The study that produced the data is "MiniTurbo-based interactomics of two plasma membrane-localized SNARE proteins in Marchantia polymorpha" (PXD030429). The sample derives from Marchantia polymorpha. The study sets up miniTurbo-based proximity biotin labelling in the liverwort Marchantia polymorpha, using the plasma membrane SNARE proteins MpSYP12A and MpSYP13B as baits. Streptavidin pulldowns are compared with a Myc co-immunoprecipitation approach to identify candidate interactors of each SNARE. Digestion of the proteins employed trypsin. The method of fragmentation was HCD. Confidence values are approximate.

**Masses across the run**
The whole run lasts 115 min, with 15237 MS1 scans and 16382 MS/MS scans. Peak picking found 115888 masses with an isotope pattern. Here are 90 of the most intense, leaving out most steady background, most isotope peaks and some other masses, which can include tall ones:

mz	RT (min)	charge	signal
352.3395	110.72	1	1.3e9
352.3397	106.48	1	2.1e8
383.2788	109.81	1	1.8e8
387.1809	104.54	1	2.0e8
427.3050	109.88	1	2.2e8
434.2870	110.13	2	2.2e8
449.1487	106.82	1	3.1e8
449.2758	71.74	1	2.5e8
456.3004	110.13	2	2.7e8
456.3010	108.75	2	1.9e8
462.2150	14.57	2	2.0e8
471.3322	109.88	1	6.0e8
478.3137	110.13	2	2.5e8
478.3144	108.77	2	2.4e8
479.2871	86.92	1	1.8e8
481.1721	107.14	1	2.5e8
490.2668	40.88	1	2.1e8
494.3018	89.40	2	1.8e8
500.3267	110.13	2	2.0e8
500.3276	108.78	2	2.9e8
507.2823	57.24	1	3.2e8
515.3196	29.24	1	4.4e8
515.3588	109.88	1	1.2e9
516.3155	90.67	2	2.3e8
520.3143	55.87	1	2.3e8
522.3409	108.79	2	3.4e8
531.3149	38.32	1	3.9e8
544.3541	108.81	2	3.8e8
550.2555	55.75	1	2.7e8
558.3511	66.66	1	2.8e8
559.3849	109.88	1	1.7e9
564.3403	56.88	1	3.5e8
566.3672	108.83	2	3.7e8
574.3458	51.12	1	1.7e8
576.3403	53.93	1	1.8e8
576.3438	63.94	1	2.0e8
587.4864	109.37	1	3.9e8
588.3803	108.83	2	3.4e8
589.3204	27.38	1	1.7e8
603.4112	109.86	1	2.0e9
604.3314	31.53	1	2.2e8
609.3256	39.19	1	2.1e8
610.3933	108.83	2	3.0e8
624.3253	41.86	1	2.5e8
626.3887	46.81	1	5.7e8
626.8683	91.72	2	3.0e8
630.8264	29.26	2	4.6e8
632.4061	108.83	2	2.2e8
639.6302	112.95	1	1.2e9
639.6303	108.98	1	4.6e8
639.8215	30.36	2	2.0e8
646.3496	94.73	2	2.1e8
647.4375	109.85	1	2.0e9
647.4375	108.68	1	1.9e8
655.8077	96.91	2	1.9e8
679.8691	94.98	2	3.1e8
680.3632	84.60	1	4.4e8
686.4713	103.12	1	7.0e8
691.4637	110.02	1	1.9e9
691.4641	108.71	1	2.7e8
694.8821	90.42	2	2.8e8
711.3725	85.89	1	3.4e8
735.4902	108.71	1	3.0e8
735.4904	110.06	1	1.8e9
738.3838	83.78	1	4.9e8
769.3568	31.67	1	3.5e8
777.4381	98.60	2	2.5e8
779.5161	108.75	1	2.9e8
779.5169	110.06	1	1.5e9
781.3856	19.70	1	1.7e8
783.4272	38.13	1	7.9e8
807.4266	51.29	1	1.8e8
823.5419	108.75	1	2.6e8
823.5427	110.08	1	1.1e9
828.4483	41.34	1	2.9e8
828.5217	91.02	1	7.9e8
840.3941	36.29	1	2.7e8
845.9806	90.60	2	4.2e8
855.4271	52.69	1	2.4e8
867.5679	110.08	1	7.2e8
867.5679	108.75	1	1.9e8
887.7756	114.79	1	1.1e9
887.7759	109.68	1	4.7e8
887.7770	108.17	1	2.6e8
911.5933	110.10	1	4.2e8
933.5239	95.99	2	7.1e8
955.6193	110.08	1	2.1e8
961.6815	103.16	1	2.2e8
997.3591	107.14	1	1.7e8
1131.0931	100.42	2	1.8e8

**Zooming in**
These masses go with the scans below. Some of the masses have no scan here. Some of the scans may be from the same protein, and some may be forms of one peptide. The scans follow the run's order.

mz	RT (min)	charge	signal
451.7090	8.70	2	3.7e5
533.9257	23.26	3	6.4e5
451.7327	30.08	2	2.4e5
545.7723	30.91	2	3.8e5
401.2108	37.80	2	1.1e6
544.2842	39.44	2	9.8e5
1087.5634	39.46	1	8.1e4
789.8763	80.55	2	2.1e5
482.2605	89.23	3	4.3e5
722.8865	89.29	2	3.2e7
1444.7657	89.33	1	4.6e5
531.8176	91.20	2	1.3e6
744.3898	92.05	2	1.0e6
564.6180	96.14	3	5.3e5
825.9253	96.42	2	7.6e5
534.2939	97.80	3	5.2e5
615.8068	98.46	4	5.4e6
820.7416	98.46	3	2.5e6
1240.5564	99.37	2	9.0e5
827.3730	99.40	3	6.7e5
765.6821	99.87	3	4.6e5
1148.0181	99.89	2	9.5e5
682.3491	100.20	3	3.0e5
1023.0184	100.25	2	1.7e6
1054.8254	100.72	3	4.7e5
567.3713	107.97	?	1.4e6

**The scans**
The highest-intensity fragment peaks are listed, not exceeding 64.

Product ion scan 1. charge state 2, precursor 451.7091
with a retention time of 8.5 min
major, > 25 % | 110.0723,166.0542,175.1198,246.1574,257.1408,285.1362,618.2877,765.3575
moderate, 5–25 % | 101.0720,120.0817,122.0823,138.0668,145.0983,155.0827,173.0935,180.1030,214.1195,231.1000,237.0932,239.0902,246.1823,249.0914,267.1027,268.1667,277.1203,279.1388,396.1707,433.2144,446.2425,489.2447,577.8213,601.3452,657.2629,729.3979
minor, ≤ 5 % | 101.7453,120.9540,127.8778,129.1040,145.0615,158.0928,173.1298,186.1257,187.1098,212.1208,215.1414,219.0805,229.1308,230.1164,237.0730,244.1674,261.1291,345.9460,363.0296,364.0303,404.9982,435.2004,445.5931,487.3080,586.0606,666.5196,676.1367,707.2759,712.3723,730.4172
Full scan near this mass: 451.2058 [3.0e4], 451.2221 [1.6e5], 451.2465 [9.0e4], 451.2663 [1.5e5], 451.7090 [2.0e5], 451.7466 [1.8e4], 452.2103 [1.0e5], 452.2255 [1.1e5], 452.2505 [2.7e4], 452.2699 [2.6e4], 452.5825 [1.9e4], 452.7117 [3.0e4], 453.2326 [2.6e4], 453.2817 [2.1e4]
Sequence: HFEEANR [65%]
Peaks accounted for: 110.0723 = H immonium; 765.3575 = y(6); 257.1408 = a(2); 618.2877 = y(5); 285.1362 = b(2); 175.1198 = y(1); 489.2447 = y(4); 396.1707 = b(3)-H2O; 120.0817 = F immonium; 158.0928 = y(1)-NH3

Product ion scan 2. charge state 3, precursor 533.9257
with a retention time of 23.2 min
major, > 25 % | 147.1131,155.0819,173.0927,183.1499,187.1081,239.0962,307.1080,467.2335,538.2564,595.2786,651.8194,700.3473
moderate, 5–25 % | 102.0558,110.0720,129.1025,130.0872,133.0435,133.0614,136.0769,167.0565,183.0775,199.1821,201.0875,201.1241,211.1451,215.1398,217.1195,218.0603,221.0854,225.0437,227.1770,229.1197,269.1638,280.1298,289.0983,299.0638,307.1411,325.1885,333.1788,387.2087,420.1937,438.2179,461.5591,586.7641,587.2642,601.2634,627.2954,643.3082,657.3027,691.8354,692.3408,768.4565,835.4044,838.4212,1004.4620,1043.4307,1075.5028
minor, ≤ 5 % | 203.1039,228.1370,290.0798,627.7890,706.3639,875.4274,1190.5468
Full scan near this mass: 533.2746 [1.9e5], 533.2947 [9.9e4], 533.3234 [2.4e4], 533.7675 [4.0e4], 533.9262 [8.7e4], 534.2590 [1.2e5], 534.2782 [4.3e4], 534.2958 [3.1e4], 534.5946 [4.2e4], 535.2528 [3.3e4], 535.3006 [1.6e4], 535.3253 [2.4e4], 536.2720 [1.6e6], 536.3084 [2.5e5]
Sequence: EAPLNAEQREEGEK [99%]
Peaks accounted for: 595.2786 = y(10)^2+; 467.2335 = y(12)^3+; 651.8194 = y(11)^2+; 700.3473 = y(12)^2+; 183.1499 = int. PL-CO; 173.0927 = a(2); 538.2564 = y(9)^2+; 147.1131 = y(1); 211.1451 = int. PL; 129.1025 = y(1)-H2O; 438.2179 = y(7)^2+; 325.1885 = int. PLN; 183.0775 = b(2)-H2O; 102.0558 = a(1); 280.1298 = b(3)-H2O; 201.0875 = b(2); 130.0872 = y(1)-NH3; 333.1788 = y(3); 643.3082 = y(11)-NH3^2+; 587.2642 = y(10)-NH3^2+ isotope; 586.7641 = y(10)-NH3^2+; 692.3408 = y(12)-NH3^2+ isotope; 835.4044 = b(8)-H2O; 1075.5028 = y(9); 691.8354 = y(12)-NH3^2+; 1004.4620 = y(8); 875.4274 = y(7); 228.1370 = int. LN

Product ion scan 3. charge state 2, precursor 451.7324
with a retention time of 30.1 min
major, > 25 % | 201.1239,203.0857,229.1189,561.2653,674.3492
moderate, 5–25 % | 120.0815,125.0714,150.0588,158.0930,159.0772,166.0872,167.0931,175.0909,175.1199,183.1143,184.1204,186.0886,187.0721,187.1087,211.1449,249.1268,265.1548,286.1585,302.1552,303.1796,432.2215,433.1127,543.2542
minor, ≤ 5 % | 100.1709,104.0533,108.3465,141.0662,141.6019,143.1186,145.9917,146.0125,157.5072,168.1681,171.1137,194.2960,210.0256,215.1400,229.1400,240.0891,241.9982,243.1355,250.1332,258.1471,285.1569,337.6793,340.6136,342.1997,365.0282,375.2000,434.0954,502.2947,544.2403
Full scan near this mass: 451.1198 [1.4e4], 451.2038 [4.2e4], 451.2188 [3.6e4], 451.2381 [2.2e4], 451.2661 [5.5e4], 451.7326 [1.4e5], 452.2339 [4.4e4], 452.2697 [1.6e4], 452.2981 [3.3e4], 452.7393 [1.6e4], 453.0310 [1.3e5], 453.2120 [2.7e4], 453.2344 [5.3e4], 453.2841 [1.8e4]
Sequence: DLIEEQR [98%]
Peaks accounted for: 201.1239 = a(2); 561.2653 = y(4); 674.3492 = y(5); 229.1189 = b(2); 432.2215 = y(3); 303.1796 = y(2); 175.1199 = y(1); 543.2542 = y(4)-H2O; 158.0930 = y(1)-NH3; 215.1400 = int. IE-CO; 337.6793 = y(5)^2+; 243.1355 = int. IE; 544.2403 = y(4)-NH3; 342.1997 = b(3)

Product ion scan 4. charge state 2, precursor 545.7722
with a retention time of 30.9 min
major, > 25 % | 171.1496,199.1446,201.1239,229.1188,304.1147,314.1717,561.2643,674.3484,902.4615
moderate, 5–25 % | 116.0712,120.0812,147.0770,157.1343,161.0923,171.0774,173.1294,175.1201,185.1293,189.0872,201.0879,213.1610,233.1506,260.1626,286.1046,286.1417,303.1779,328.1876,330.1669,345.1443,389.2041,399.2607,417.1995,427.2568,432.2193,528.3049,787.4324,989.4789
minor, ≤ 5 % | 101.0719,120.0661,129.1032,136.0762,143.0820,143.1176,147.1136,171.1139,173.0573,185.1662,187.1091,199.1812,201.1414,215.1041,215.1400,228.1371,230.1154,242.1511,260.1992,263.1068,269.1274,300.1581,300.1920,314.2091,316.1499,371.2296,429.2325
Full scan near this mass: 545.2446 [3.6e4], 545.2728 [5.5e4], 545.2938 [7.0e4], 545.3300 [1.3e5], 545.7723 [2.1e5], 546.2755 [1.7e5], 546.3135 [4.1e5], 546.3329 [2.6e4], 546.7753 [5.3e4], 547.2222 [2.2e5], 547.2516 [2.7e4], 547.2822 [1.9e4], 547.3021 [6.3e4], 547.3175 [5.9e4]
Relative to scan 3, this peptide measures about 188.08 Da heavier. Recurring here: that scan's y(1), y(2), y(3), y(4) and y(5). Moved by the same mass: that scan's b(2) to 417.1995 (b(4) here).
Sequence: TSDLIEEQR [99%]
Peaks accounted for: 561.2643 = y(4); 674.3484 = y(5); 304.1147 = b(3); 902.4615 = y(7); 161.0923 = a(2); 189.0872 = b(2); 286.1046 = b(3)-H2O; 787.4324 = y(6); 303.1779 = y(2); 432.2193 = y(3); 417.1995 = b(4); 389.2041 = a(4); 171.0774 = b(2)-H2O; 175.1201 = y(1); 316.1499 = int. SDL; 101.0719 = Q immonium; 429.2325 = int. SDLI

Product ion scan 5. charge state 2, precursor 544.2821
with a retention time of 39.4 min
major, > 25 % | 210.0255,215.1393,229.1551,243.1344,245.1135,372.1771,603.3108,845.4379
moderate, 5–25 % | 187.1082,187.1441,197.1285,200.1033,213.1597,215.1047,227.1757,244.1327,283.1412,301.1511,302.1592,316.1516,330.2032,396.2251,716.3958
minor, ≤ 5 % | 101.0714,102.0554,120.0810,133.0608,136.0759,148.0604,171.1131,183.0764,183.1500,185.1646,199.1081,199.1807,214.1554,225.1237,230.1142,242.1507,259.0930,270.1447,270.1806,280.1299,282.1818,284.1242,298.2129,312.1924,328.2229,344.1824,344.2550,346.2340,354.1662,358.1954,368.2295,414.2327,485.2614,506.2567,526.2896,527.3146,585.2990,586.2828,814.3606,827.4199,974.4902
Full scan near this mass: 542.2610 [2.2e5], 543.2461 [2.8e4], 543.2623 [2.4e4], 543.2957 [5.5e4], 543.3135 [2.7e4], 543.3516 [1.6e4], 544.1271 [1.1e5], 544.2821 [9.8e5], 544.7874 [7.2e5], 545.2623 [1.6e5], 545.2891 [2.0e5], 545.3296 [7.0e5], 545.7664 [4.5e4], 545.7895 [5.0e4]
Sequence: LEELPTRTE [90%]
Peaks accounted for: 603.3108 = y(5); 215.1393 = a(2); 243.1344 = b(2); 845.4379 = y(7); 372.1771 = b(3); 716.3958 = y(6); 302.1592 = y(5)^2+; 259.0930 = int. EE; 102.0554 = E immonium; 354.1662 = b(3)-H2O; 199.1081 = int. PT; 586.2828 = y(5)-NH3; 827.4199 = y(7)-H2O; 506.2567 = y(4); 312.1924 = int. LPT; 171.1131 = int. PT-CO; 225.1237 = b(2)-H2O; 148.0604 = y(1); 585.2990 = y(5)-H2O; 344.1824 = a(3); 485.2614 = b(4)

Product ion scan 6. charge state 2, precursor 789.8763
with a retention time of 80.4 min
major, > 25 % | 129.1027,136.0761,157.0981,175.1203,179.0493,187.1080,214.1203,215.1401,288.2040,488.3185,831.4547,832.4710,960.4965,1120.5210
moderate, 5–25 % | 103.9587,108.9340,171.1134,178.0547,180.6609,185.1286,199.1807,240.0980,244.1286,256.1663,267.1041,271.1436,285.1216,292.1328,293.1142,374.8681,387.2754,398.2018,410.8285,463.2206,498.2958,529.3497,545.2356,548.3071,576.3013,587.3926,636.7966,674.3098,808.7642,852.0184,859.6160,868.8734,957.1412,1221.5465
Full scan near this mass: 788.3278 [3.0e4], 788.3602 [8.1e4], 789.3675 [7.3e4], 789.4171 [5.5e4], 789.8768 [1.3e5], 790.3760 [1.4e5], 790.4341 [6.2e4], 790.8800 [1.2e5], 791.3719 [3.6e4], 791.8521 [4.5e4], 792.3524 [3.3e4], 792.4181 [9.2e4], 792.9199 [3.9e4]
Sequence: [+43.0058]-IGGSTC[+57.0215]EDEVTVLR [85%]
Peaks accounted for: 129.1027 = a(1); 960.4965 = y(8); 831.4547 = y(7); 488.3185 = y(4); 175.1203 = y(1); 157.0981 = b(1); 214.1203 = b(2); 1120.5210 = y(9); 288.2040 = y(2); 387.2754 = y(3); 271.1436 = b(3); 587.3926 = y(5); 674.3098 = y(12)-H2O^2+

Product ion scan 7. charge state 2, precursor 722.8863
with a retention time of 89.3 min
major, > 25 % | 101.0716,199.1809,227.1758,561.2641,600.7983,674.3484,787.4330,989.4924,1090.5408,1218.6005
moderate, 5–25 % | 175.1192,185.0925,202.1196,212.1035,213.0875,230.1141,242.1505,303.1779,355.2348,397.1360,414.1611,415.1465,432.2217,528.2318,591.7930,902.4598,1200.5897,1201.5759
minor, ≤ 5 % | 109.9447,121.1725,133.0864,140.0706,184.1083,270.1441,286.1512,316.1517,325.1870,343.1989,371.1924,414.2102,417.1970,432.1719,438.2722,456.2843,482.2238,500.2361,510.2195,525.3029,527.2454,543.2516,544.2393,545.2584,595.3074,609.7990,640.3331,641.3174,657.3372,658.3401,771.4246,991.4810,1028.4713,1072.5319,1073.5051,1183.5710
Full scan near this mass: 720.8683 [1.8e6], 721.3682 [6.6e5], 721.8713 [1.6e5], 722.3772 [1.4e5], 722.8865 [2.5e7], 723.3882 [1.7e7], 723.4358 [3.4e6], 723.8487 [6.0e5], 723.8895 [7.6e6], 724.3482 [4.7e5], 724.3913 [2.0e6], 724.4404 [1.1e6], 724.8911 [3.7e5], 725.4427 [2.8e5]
Compared with scan 4, this peptide measures about 354.23 Da heavier. Recurring here: that scan's y(1), y(2), y(3), y(4), y(5), y(6) and y(7). Shifted by that mass: scan 4's b(3) to 658.3401 (b(6) here), b(4) to 771.4246 (b(7) here).
Sequence: LIQTSDLIEEQR [99%]
Peaks accounted for: 199.1809 = a(2); 1090.5408 = y(9); 600.7983 = y(10)-H2O^2+; 561.2641 = y(4); 101.0716 = Q immonium; 989.4924 = y(8); 227.1758 = b(2); 674.3484 = y(5); 1218.6005 = y(10); 787.4330 = y(6); 303.1779 = y(2); 902.4598 = y(7); 355.2348 = b(3); 432.2217 = y(3); 1201.5759 = y(10)-NH3; 230.1141 = int. QT; 175.1192 = y(1); 212.1035 = int. QT-H2O; 242.1505 = int. IQ; 1200.5897 = y(10)-H2O; 202.1196 = int. QT-CO; 500.2361 = int. IEEQ; 456.2843 = b(4); 658.3401 = b(6); 641.3174 = b(6)-NH3; 543.2516 = y(4)-H2O; 640.3331 = b(6)-H2O; 1072.5319 = y(9)-H2O; 325.1870 = int. IQT-H2O; 609.7990 = y(10)^2+; 343.1989 = int. IQT; 432.1719 = int. QTSD; 286.1512 = y(2)-NH3; 316.1517 = int. SDL; 771.4246 = b(7); 438.2722 = b(4)-H2O; 525.3029 = b(5)-H2O; 657.3372 = y(11)-H2O^2+; 1073.5051 = y(9)-NH3; 544.2393 = y(4)-NH3; 414.2102 = y(3)-H2O; 417.1970 = int. TSDL

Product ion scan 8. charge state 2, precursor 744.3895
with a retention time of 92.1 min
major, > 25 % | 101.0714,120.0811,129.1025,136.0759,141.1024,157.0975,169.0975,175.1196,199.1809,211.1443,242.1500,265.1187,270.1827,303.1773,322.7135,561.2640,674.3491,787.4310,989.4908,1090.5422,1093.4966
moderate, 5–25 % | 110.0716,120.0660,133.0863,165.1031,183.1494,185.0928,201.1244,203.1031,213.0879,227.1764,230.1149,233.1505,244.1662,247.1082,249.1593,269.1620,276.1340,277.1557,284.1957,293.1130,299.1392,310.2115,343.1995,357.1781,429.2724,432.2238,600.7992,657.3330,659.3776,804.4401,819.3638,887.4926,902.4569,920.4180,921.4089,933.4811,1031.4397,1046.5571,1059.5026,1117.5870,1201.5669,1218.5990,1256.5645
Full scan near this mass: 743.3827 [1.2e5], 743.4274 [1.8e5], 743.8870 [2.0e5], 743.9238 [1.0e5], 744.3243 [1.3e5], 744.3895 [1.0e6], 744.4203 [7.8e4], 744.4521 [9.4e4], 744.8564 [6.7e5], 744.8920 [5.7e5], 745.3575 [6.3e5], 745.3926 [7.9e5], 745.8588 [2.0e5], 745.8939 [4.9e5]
Compared with scan 7, this peptide measures about 43.01 Da heavier. The peaks in common include that scan's y(3), y(4), y(5), y(6), y(7), y(8), y(9) and y(10). Moved by the same mass: that scan's b(2) to 270.1827.
Sequence: [+43.0058]-LIQTSDLIEEQR [85%]
Peaks accounted for: 129.1025 = a(1); 157.0975 = b(1); 1090.5422 = y(9); 989.4908 = y(8); 561.2640 = y(4); 270.1827 = b(2); 303.1773 = y(2); 101.0714 = Q immonium; 674.3491 = y(5); 787.4310 = y(6); 175.1196 = y(1); 600.7992 = y(10)-H2O^2+; 1218.5990 = y(10); 902.4569 = y(7); 432.2238 = y(3); 1201.5669 = y(10)-NH3; 343.1995 = int. IQT

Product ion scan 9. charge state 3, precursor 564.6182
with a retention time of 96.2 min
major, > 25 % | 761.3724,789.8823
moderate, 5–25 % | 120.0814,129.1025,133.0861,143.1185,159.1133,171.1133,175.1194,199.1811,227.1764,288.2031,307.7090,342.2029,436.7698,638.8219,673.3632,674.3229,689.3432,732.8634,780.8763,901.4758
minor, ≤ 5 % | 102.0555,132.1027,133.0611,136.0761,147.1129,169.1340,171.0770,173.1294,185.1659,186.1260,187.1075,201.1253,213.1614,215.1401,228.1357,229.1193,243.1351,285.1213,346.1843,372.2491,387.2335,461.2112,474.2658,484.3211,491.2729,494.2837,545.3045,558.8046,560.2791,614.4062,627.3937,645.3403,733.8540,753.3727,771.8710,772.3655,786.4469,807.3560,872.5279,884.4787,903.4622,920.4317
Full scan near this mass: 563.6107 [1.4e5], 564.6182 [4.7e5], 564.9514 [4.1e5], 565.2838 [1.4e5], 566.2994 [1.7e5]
Sequence: IGGSTC[+57.0215]EDEVTVLRR [99%]
Peaks accounted for: 789.8823 = y(14)^2+; 761.3724 = y(13)^2+; 171.1133 = b(2); 175.1194 = y(1); 436.7698 = y(7)^2+; 689.3432 = y(11)^2+; 638.8219 = y(10)^2+; 780.8763 = y(14)-H2O^2+; 732.8634 = y(12)^2+; 143.1185 = a(2); 228.1357 = b(3); 558.8046 = y(9)^2+; 185.1659 = int. VL-CO; 173.1294 = int. VT-CO; 627.3937 = y(5)-NH3; 494.2837 = y(8)^2+; 102.0555 = E immonium; 213.1614 = int. VL; 872.5279 = y(7); 201.1253 = int. VT; 229.1193 = int. EV; 372.2491 = y(6)^2+

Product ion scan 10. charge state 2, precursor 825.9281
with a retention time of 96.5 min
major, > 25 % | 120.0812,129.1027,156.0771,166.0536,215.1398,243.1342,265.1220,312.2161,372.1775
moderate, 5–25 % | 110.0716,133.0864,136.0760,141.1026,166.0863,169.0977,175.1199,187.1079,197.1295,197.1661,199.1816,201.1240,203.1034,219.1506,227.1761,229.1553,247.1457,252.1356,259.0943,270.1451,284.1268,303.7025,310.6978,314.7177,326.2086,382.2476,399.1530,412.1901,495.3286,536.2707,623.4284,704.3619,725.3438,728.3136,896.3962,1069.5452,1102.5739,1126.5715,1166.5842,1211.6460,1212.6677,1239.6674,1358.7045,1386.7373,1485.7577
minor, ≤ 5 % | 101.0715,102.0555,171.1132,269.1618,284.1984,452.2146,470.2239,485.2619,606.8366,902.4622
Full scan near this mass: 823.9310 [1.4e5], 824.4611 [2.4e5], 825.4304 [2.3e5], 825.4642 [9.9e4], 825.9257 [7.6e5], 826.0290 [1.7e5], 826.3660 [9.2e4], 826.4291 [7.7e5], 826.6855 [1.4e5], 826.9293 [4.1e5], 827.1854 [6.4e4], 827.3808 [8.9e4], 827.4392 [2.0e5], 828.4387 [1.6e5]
Compared with scan 5, this peptide measures about 563.29 Da heavier. Recurring here: that scan's b(2), b(3) and b(4). Shifted by that mass: that scan's y(5) to 1166.5842 (y(10) here).
Sequence: LEELPTRTEGIFVM[+15.9949] [99%]
Peaks accounted for: 166.0536 = y(1); 265.1220 = y(2); 243.1342 = b(2); 120.0812 = F immonium; 372.1775 = b(3); 215.1398 = a(2); 412.1901 = y(3); 1239.6674 = b(11); 1166.5842 = y(10); 1386.7373 = b(12); 201.1240 = y(2)-CH4SO; 1126.5715 = b(10); 219.1506 = int. FV-CO; 247.1457 = int. FV; 1069.5452 = b(9); 259.0943 = int. EE; 102.0555 = E immonium; 171.1132 = int. GI; 485.2619 = b(4)

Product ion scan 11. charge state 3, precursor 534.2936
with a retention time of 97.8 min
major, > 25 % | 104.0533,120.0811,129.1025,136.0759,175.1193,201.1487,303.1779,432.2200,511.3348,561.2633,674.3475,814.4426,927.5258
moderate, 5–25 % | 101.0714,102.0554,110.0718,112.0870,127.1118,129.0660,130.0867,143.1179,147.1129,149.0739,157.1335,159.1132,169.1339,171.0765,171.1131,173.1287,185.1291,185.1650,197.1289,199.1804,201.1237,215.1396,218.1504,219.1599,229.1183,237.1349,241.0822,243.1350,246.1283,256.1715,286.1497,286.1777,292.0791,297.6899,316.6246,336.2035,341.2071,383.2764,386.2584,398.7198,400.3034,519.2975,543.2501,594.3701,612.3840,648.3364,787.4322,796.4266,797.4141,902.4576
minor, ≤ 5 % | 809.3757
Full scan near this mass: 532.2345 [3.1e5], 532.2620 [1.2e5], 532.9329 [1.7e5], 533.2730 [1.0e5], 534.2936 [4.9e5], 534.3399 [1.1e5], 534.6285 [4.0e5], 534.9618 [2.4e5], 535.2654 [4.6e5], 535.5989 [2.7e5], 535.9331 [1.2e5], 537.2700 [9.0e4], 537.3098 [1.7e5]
Compared with scan 7, the neutral mass is about 156.10 Da heavier. Shared peaks include scan 7's y(1), y(2), y(3), y(4), y(5), y(6) and y(7). Moved by the same mass: that scan's b(2) to 383.2764 (b(3) here), b(3) to 511.3348 (b(4) here), b(4) to 612.3840 (b(5) here), b(6) to 814.4426 (b(7) here), b(7) to 927.5258 (b(8) here).
Sequence: RLIQTSDLIEEQR [99%]
Peaks accounted for: 561.2633 = y(4); 814.4426 = b(7); 674.3475 = y(5); 927.5258 = b(8); 511.3348 = b(4); 175.1193 = y(1); 432.2200 = y(3); 303.1779 = y(2); 383.2764 = b(3); 102.0554 = E immonium; 101.0714 = Q immonium; 902.4576 = y(7); 612.3840 = b(5); 201.1237 = int. DL-CO; 787.4322 = y(6); 543.2501 = y(4)-H2O; 215.1396 = int. IE-CO; 286.1497 = y(2)-NH3; 229.1183 = int. DL; 797.4141 = b(7)-NH3; 594.3701 = b(5)-H2O; 398.7198 = b(7)-H2O^2+; 796.4266 = b(7)-H2O; 341.2071 = b(6)-H2O^2+; 256.1715 = b(4)^2+; 112.0870 = R-NH3 immonium; 297.6899 = b(5)-H2O^2+; 243.1350 = int. IE
Probable second peptide in the scan: VHVTQEDFEMAVAK (3+, m/z 535.27): 147.1129 = y(1); 218.1504 = y(2); 237.1349 = b(2); 336.2035 = b(3); 519.2975 = y(5); 648.3364 = y(6); 809.3757 = b(7)

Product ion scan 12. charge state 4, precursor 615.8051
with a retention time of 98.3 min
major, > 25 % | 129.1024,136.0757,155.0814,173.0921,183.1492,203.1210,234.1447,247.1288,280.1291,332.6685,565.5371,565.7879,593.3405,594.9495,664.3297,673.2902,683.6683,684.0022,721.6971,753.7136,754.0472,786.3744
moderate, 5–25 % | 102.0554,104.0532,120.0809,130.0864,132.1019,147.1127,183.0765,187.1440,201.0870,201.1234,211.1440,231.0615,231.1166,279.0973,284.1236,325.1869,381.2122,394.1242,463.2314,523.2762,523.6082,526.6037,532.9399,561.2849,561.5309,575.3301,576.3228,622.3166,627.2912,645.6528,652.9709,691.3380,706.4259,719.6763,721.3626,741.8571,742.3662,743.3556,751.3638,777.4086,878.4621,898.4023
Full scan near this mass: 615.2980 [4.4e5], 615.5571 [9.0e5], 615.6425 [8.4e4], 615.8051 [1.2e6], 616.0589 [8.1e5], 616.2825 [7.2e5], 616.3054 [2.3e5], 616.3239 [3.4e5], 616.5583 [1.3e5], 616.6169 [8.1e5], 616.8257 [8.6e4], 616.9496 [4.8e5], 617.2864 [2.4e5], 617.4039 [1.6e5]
Sequence: EAPLN[+0.9840]AEQREEGEKTIPGEFSK [50%] / EAPLNAEQREEGEKTIPGEFSK with an M+1 precursor [30%] / EAPLNAEQ[+0.9840]REEGEKTIPGEFSK [10%]
A deamidated peptide is hard to tell from a heavier isotope of the unmodified one.
Peaks accounted for under the best match: 664.3297 = y(6); 684.0022 = y(18)^3+; 129.1024 = y(1)-H2O; 754.0472 = y(20)^3+; 173.0921 = a(2); 332.6685 = y(6)^2+; 721.6971 = y(19)^3+; 234.1447 = y(2); 280.1291 = b(3)-H2O; 183.0765 = b(2)-H2O; 147.1127 = y(1); 645.6528 = y(17)^3+; 120.0809 = F immonium; 102.0554 = a(1); 201.0870 = b(2); 381.2122 = y(3); 130.0864 = y(1)-NH3; 878.4621 = y(8); 777.4086 = y(7); 284.1236 = int. PGE

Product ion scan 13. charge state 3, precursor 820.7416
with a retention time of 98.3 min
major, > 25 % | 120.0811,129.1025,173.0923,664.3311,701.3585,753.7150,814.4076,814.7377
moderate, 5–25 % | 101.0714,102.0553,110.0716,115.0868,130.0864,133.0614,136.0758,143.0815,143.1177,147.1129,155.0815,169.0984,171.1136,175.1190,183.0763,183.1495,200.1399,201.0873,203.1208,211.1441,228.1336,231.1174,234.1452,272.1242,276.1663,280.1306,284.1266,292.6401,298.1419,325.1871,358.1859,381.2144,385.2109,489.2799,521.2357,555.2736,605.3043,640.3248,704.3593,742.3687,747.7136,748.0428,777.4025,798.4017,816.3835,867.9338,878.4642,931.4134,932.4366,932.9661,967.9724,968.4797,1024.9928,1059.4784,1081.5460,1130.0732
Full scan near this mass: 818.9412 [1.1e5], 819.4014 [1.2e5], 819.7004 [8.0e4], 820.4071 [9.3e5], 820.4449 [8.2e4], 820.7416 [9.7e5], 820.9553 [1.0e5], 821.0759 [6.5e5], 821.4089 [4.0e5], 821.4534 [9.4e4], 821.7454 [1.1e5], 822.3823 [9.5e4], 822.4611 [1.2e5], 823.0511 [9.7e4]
Sequence: EAPLNAEQREEGEKTIPGEFSK with an M+1 precursor [99%]
Peaks accounted for: 753.7150 = y(20)^3+; 814.7377 = precursor-NH3^3+; 664.3311 = y(6); 129.1025 = y(1)-H2O; 814.4076 = precursor-H2O^3+; 173.0923 = a(2); 120.0811 = F immonium; 1130.0732 = y(20)^2+; 183.1495 = int. PL-CO; 325.1871 = int. PLN; 1024.9928 = y(18)^2+; 777.4025 = y(7); 201.0873 = b(2); 234.1452 = y(2); 155.0815 = int. PG; 968.4797 = y(17)^2+ isotope; 878.4642 = y(8); 381.2144 = y(3); 147.1129 = y(1); 211.1441 = int. PL; 102.0553 = a(1); 967.9724 = y(17)^2+; 280.1306 = b(3)-H2O; 130.0864 = y(1)-NH3; 101.0714 = Q immonium; 1081.5460 = y(19)^2+; 200.1399 = int. LN-CO; 228.1336 = int. LN; 183.0763 = b(2)-H2O; 298.1419 = b(3); 867.9338 = y(15)^2+; 169.0984 = int. AP; 284.1266 = int. PGE

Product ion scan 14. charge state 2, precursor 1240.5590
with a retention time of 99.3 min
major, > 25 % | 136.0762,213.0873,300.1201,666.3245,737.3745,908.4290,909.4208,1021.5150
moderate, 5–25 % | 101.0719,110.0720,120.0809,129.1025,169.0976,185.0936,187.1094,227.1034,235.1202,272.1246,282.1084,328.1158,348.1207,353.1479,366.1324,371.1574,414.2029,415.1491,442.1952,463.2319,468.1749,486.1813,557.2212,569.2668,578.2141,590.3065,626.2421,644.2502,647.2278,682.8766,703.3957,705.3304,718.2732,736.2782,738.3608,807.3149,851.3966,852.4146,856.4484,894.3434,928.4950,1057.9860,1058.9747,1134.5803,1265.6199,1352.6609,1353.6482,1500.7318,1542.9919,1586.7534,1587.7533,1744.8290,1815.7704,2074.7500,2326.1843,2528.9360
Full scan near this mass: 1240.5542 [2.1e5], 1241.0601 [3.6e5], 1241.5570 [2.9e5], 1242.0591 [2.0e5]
Sequence: YSDPDSAASSFSMLLGNAPHLDGQ [99%]
Peaks accounted for: 666.3245 = y(6); 908.4290 = y(9); 136.0762 = Y immonium; 1021.5150 = y(10); 213.0873 = int. DP; 300.1201 = int. SDP; 807.3149 = b(8); 736.2782 = b(7); 235.1202 = int. PH; 851.3966 = y(8); 442.1952 = int. PDSAA; 371.1574 = int. PDSA; 569.2668 = y(5); 1057.9860 = y(21)^2+; 894.3434 = b(9); 1352.6609 = y(13); 110.0720 = H immonium; 120.0809 = F immonium; 718.2732 = b(7)-H2O; 1134.5803 = y(11); 1587.7533 = y(15) isotope; 1744.8290 = y(17); 366.1324 = b(3); 328.1158 = int. DPD; 463.2319 = int. PHLD; 169.0976 = int. AP; 578.2141 = b(5); 185.0936 = int. DP-CO; 348.1207 = b(3)-H2O; 101.0719 = Q immonium; 282.1084 = int. SDP-H2O; 414.2029 = y(4)-H2O; 1265.6199 = y(12); 647.2278 = b(6)-H2O; 1586.7534 = y(15)

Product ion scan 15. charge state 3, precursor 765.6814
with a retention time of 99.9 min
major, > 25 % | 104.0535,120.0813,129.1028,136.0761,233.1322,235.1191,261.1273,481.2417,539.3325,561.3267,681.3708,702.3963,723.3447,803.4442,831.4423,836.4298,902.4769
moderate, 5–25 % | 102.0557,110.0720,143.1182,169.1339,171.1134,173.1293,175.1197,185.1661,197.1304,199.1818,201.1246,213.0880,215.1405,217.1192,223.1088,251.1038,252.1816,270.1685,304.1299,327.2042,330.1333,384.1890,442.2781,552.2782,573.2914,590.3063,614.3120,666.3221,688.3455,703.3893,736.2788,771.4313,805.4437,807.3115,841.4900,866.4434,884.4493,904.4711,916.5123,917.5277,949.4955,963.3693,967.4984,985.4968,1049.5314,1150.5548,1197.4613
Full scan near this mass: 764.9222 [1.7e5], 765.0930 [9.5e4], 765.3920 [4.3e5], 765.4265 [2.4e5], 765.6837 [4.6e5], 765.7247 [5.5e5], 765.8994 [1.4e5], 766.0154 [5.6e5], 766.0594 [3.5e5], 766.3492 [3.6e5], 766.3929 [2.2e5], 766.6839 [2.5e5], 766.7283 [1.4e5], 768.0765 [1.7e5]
Compared with scan 14, the neutral mass is about 185.08 Da lighter. The peaks in common include that scan's b(7) and b(8). Moved by the same mass: that scan's y(5) to 384.1890 (y(3) here), y(6) to 481.2417 (y(4) here), y(8) to 666.3221 (y(6) here), y(9) to 723.3447 (y(7) here), y(10) to 836.4298 (y(8) here).
Sequence: YSDPDSAASSFSMLLGNAPHLD [90%]
Peaks accounted for: 120.0813 = F immonium; 723.3447 = y(7); 481.2417 = y(4); 136.0761 = Y immonium; 104.0535 = M immonium; 836.4298 = y(8); 552.2782 = y(5); 1197.4613 = b(12)-H2O; 384.1890 = y(3); 807.3115 = b(8); 736.2788 = b(7); 110.0720 = H immonium; 666.3221 = y(6); 223.1088 = a(2); 1150.5548 = y(11)-NH3; 963.3693 = b(10)-H2O; 251.1038 = b(2)

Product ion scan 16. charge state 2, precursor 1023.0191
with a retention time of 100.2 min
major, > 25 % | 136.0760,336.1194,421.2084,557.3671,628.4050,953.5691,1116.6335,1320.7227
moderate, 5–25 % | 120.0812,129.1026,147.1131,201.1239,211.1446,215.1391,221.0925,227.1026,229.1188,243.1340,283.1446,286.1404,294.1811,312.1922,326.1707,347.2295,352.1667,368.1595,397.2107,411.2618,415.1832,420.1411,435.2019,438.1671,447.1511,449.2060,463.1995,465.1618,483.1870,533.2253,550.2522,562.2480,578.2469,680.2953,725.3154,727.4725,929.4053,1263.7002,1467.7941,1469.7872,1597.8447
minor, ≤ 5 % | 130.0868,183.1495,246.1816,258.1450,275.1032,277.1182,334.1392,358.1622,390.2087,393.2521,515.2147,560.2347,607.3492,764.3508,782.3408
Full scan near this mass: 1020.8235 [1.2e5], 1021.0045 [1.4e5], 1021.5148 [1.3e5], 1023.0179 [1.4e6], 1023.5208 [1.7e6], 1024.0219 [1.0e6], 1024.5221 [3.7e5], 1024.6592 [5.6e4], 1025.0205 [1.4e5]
Sequence: YGDIEFGFYPEVAPITVK [99%]
Peaks accounted for: 336.1194 = b(3); 953.5691 = y(9); 557.3671 = y(5); 136.0760 = Y immonium; 1116.6335 = y(10); 421.2084 = a(4); 628.4050 = y(6); 1320.7227 = y(12); 120.0812 = F immonium; 201.1239 = int. TV; 347.2295 = y(3); 243.1340 = int. IE; 578.2469 = b(5); 1467.7941 = y(13); 415.1832 = int. GDIE; 147.1131 = y(1); 326.1707 = int. PEV; 397.2107 = int. PEVA; 727.4725 = y(7); 1263.7002 = y(11); 129.1026 = y(1)-H2O; 294.1811 = int. PIT-H2O; 449.2060 = b(4); 286.1404 = int. GDI; 550.2522 = a(5); 725.3154 = b(6); 312.1922 = int. PIT; 352.1667 = int. FGF; 221.0925 = b(2); 229.1188 = int. DI; 227.1026 = int. PE; 929.4053 = b(8); 411.2618 = int. PITV; 368.1595 = int. GFY; 211.1446 = int. PI; 215.1391 = int. IT; 246.1816 = y(2); 277.1182 = int. EF; 334.1392 = int. EFG; 607.3492 = int. PEVAPI; 358.1622 = int. DIE; 183.1495 = int. PI-CO; 560.2347 = b(5)-H2O; 782.3408 = b(7); 130.0868 = y(1)-NH3

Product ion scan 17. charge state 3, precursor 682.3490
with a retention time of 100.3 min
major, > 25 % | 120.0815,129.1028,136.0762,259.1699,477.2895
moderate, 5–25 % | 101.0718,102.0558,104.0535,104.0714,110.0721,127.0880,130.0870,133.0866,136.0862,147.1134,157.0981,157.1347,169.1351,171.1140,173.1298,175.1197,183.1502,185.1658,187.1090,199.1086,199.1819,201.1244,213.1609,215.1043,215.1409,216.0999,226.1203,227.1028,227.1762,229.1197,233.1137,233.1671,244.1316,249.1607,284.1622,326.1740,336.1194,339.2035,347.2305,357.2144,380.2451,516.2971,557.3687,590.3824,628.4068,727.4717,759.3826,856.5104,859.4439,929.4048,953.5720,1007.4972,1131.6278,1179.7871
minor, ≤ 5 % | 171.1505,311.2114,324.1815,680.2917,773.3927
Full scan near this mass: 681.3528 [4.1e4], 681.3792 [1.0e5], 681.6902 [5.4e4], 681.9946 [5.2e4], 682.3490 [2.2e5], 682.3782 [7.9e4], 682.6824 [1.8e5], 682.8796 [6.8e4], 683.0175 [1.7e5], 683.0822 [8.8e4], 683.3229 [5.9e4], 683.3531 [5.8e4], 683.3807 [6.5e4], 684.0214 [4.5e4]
The same neutral mass as scan 16, at another charge and at about the same time. The peaks in common include scan 16's b(3), b(8), y(1), y(3), y(5), y(6), y(7) and y(9).
Sequence: YGDIEFGFYPEVAPITVK [99%]
Peaks accounted for: 136.0762 = Y immonium; 129.1028 = y(1)-H2O; 120.0815 = F immonium; 477.2895 = y(9)^2+; 227.1028 = int. PE; 953.5720 = y(9); 557.3687 = y(5); 727.4717 = y(7); 147.1134 = y(1); 201.1244 = int. TV; 199.1086 = int. PE-CO; 628.4068 = y(6); 326.1740 = int. PEV; 856.5104 = y(8); 173.1298 = int. TV-CO; 929.4048 = b(8); 102.0558 = E immonium; 347.2305 = y(3); 130.0870 = y(1)-NH3; 171.1140 = int. VA; 215.1409 = int. IT; 336.1194 = b(3); 229.1197 = int. DI

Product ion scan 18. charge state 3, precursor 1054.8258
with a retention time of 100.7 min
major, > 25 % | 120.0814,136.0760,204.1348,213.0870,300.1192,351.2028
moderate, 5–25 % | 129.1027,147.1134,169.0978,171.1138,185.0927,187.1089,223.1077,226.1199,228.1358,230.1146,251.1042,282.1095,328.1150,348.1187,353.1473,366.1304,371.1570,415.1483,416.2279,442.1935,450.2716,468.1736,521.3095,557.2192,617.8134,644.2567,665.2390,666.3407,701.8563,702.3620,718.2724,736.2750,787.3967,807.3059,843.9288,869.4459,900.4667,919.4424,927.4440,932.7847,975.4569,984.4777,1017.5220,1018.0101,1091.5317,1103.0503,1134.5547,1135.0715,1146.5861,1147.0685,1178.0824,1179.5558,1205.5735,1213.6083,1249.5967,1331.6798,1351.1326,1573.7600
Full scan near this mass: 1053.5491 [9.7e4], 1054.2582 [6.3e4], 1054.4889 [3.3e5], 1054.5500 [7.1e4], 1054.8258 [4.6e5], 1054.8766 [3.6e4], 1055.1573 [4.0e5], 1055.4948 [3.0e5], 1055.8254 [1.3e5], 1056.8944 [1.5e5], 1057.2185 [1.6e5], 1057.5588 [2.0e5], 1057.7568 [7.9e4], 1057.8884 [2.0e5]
Sequence: YSDPDSAASSFSM[+15.9949]LLGNAPHLDGQYAVFGK with an M+1 precursor [99%]
Peaks accounted for: 136.0760 = Y immonium; 351.2028 = y(3); 213.0870 = int. DP; 204.1348 = y(2); 300.1192 = int. SDP; 120.0814 = F immonium; 129.1027 = y(1)-H2O; 1331.6798 = y(12); 348.1187 = b(3)-H2O; 366.1304 = b(3); 666.3407 = y(12)^2+; 932.7847 = y(27)^3+; 1178.0824 = y(22)^2+; 1213.6083 = y(23)^2+; 787.3967 = y(15)^2+; 736.2750 = b(7); 223.1077 = a(2); 807.3059 = b(8); 450.2716 = y(4); 371.1570 = int. PDSA; 984.4777 = y(9); 1017.5220 = y(19)^2+; 185.0927 = int. DP-CO; 1573.7600 = y(15); 869.4459 = y(8); 1134.5547 = y(21)^2+; 442.1935 = int. PDSAA; 665.2390 = b(6); 147.1134 = y(1); 230.1146 = int. SAA; 282.1095 = int. SDP-H2O; 843.9288 = y(16)^2+; 169.0978 = int. AP; 702.3620 = y(13)^2+ isotope; 701.8563 = y(13)^2+; 251.1042 = b(2); 521.3095 = y(5); 617.8134 = y(11)^2+; 328.1150 = int. DPD; 415.1483 = int. SDPD; 718.2724 = b(7)-H2O; 900.4667 = y(17)^2+; 171.1138 = int. LG; 187.1089 = y(2)-NH3

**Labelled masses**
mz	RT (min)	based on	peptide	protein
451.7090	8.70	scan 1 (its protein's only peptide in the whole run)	HFEEANR (uncertain)	Uncharacterized protein (A0AAF6AYQ8), if the peptide is right (rests on one peptide)
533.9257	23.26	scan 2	EAPLNAEQREEGEK	PPIase cyclophilin-type domain-containing protein (A0AAF6BIN9)
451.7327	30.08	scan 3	DLIEEQR	PPIase cyclophilin-type domain-containing protein (A0AAF6BIN9)
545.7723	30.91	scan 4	TSDLIEEQR	PPIase cyclophilin-type domain-containing protein (A0AAF6BIN9)
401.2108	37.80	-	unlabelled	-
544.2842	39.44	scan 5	LEELPTRTE	PPIase cyclophilin-type domain-containing protein (A0AAF6BIN9)
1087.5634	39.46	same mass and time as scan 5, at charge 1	LEELPTRTE	PPIase cyclophilin-type domain-containing protein (A0AAF6BIN9)
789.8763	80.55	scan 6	[+43.0058]-IGGSTC[+57.0215]EDEVTVLR	PPIase cyclophilin-type domain-containing protein (A0AAF6BIN9)
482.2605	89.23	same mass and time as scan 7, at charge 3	LIQTSDLIEEQR	PPIase cyclophilin-type domain-containing protein (A0AAF6BIN9)
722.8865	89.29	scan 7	LIQTSDLIEEQR	PPIase cyclophilin-type domain-containing protein (A0AAF6BIN9)
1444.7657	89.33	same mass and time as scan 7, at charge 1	LIQTSDLIEEQR	PPIase cyclophilin-type domain-containing protein (A0AAF6BIN9)
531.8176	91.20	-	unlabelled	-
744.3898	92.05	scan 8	[+43.0058]-LIQTSDLIEEQR	PPIase cyclophilin-type domain-containing protein (A0AAF6BIN9)
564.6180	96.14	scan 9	IGGSTC[+57.0215]EDEVTVLRR	PPIase cyclophilin-type domain-containing protein (A0AAF6BIN9)
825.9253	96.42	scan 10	LEELPTRTEGIFVM[+15.9949]	PPIase cyclophilin-type domain-containing protein (A0AAF6BIN9)
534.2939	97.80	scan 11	RLIQTSDLIEEQR	PPIase cyclophilin-type domain-containing protein (A0AAF6BIN9)
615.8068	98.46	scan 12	EAPLN[+0.9840]AEQREEGEKTIPGEFSK (uncertain)	PPIase cyclophilin-type domain-containing protein (A0AAF6BIN9)
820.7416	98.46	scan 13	EAPLNAEQREEGEKTIPGEFSK with an M+1 precursor	PPIase cyclophilin-type domain-containing protein (A0AAF6BIN9)
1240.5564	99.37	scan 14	YSDPDSAASSFSMLLGNAPHLDGQ	PPIase cyclophilin-type domain-containing protein (A0AAF6BIN9)
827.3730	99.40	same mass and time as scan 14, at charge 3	YSDPDSAASSFSMLLGNAPHLDGQ	PPIase cyclophilin-type domain-containing protein (A0AAF6BIN9)
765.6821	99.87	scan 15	YSDPDSAASSFSMLLGNAPHLD	PPIase cyclophilin-type domain-containing protein (A0AAF6BIN9)
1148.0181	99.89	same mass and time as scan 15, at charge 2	YSDPDSAASSFSMLLGNAPHLD	PPIase cyclophilin-type domain-containing protein (A0AAF6BIN9)
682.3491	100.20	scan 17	YGDIEFGFYPEVAPITVK	PPIase cyclophilin-type domain-containing protein (A0AAF6BIN9)
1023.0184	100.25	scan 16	YGDIEFGFYPEVAPITVK	PPIase cyclophilin-type domain-containing protein (A0AAF6BIN9)
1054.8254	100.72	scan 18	YSDPDSAASSFSM[+15.9949]LLGNAPHLDGQYAVFGK with an M+1 precursor	PPIase cyclophilin-type domain-containing protein (A0AAF6BIN9)
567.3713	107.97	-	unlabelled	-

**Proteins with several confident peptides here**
- Scans 2, 3, 4, 5, 6, 7, 8, 9, 10, 11, 12, 13, 14, 15, 16, 17 and 18: 14 peptides of PPIase cyclophilin-type domain-containing protein (Mp_5g15470, A0AAF6BIN9). These scans cover residues 46-63, 98-119, 132-161, 172-185 and 204-231 of its 237 residues.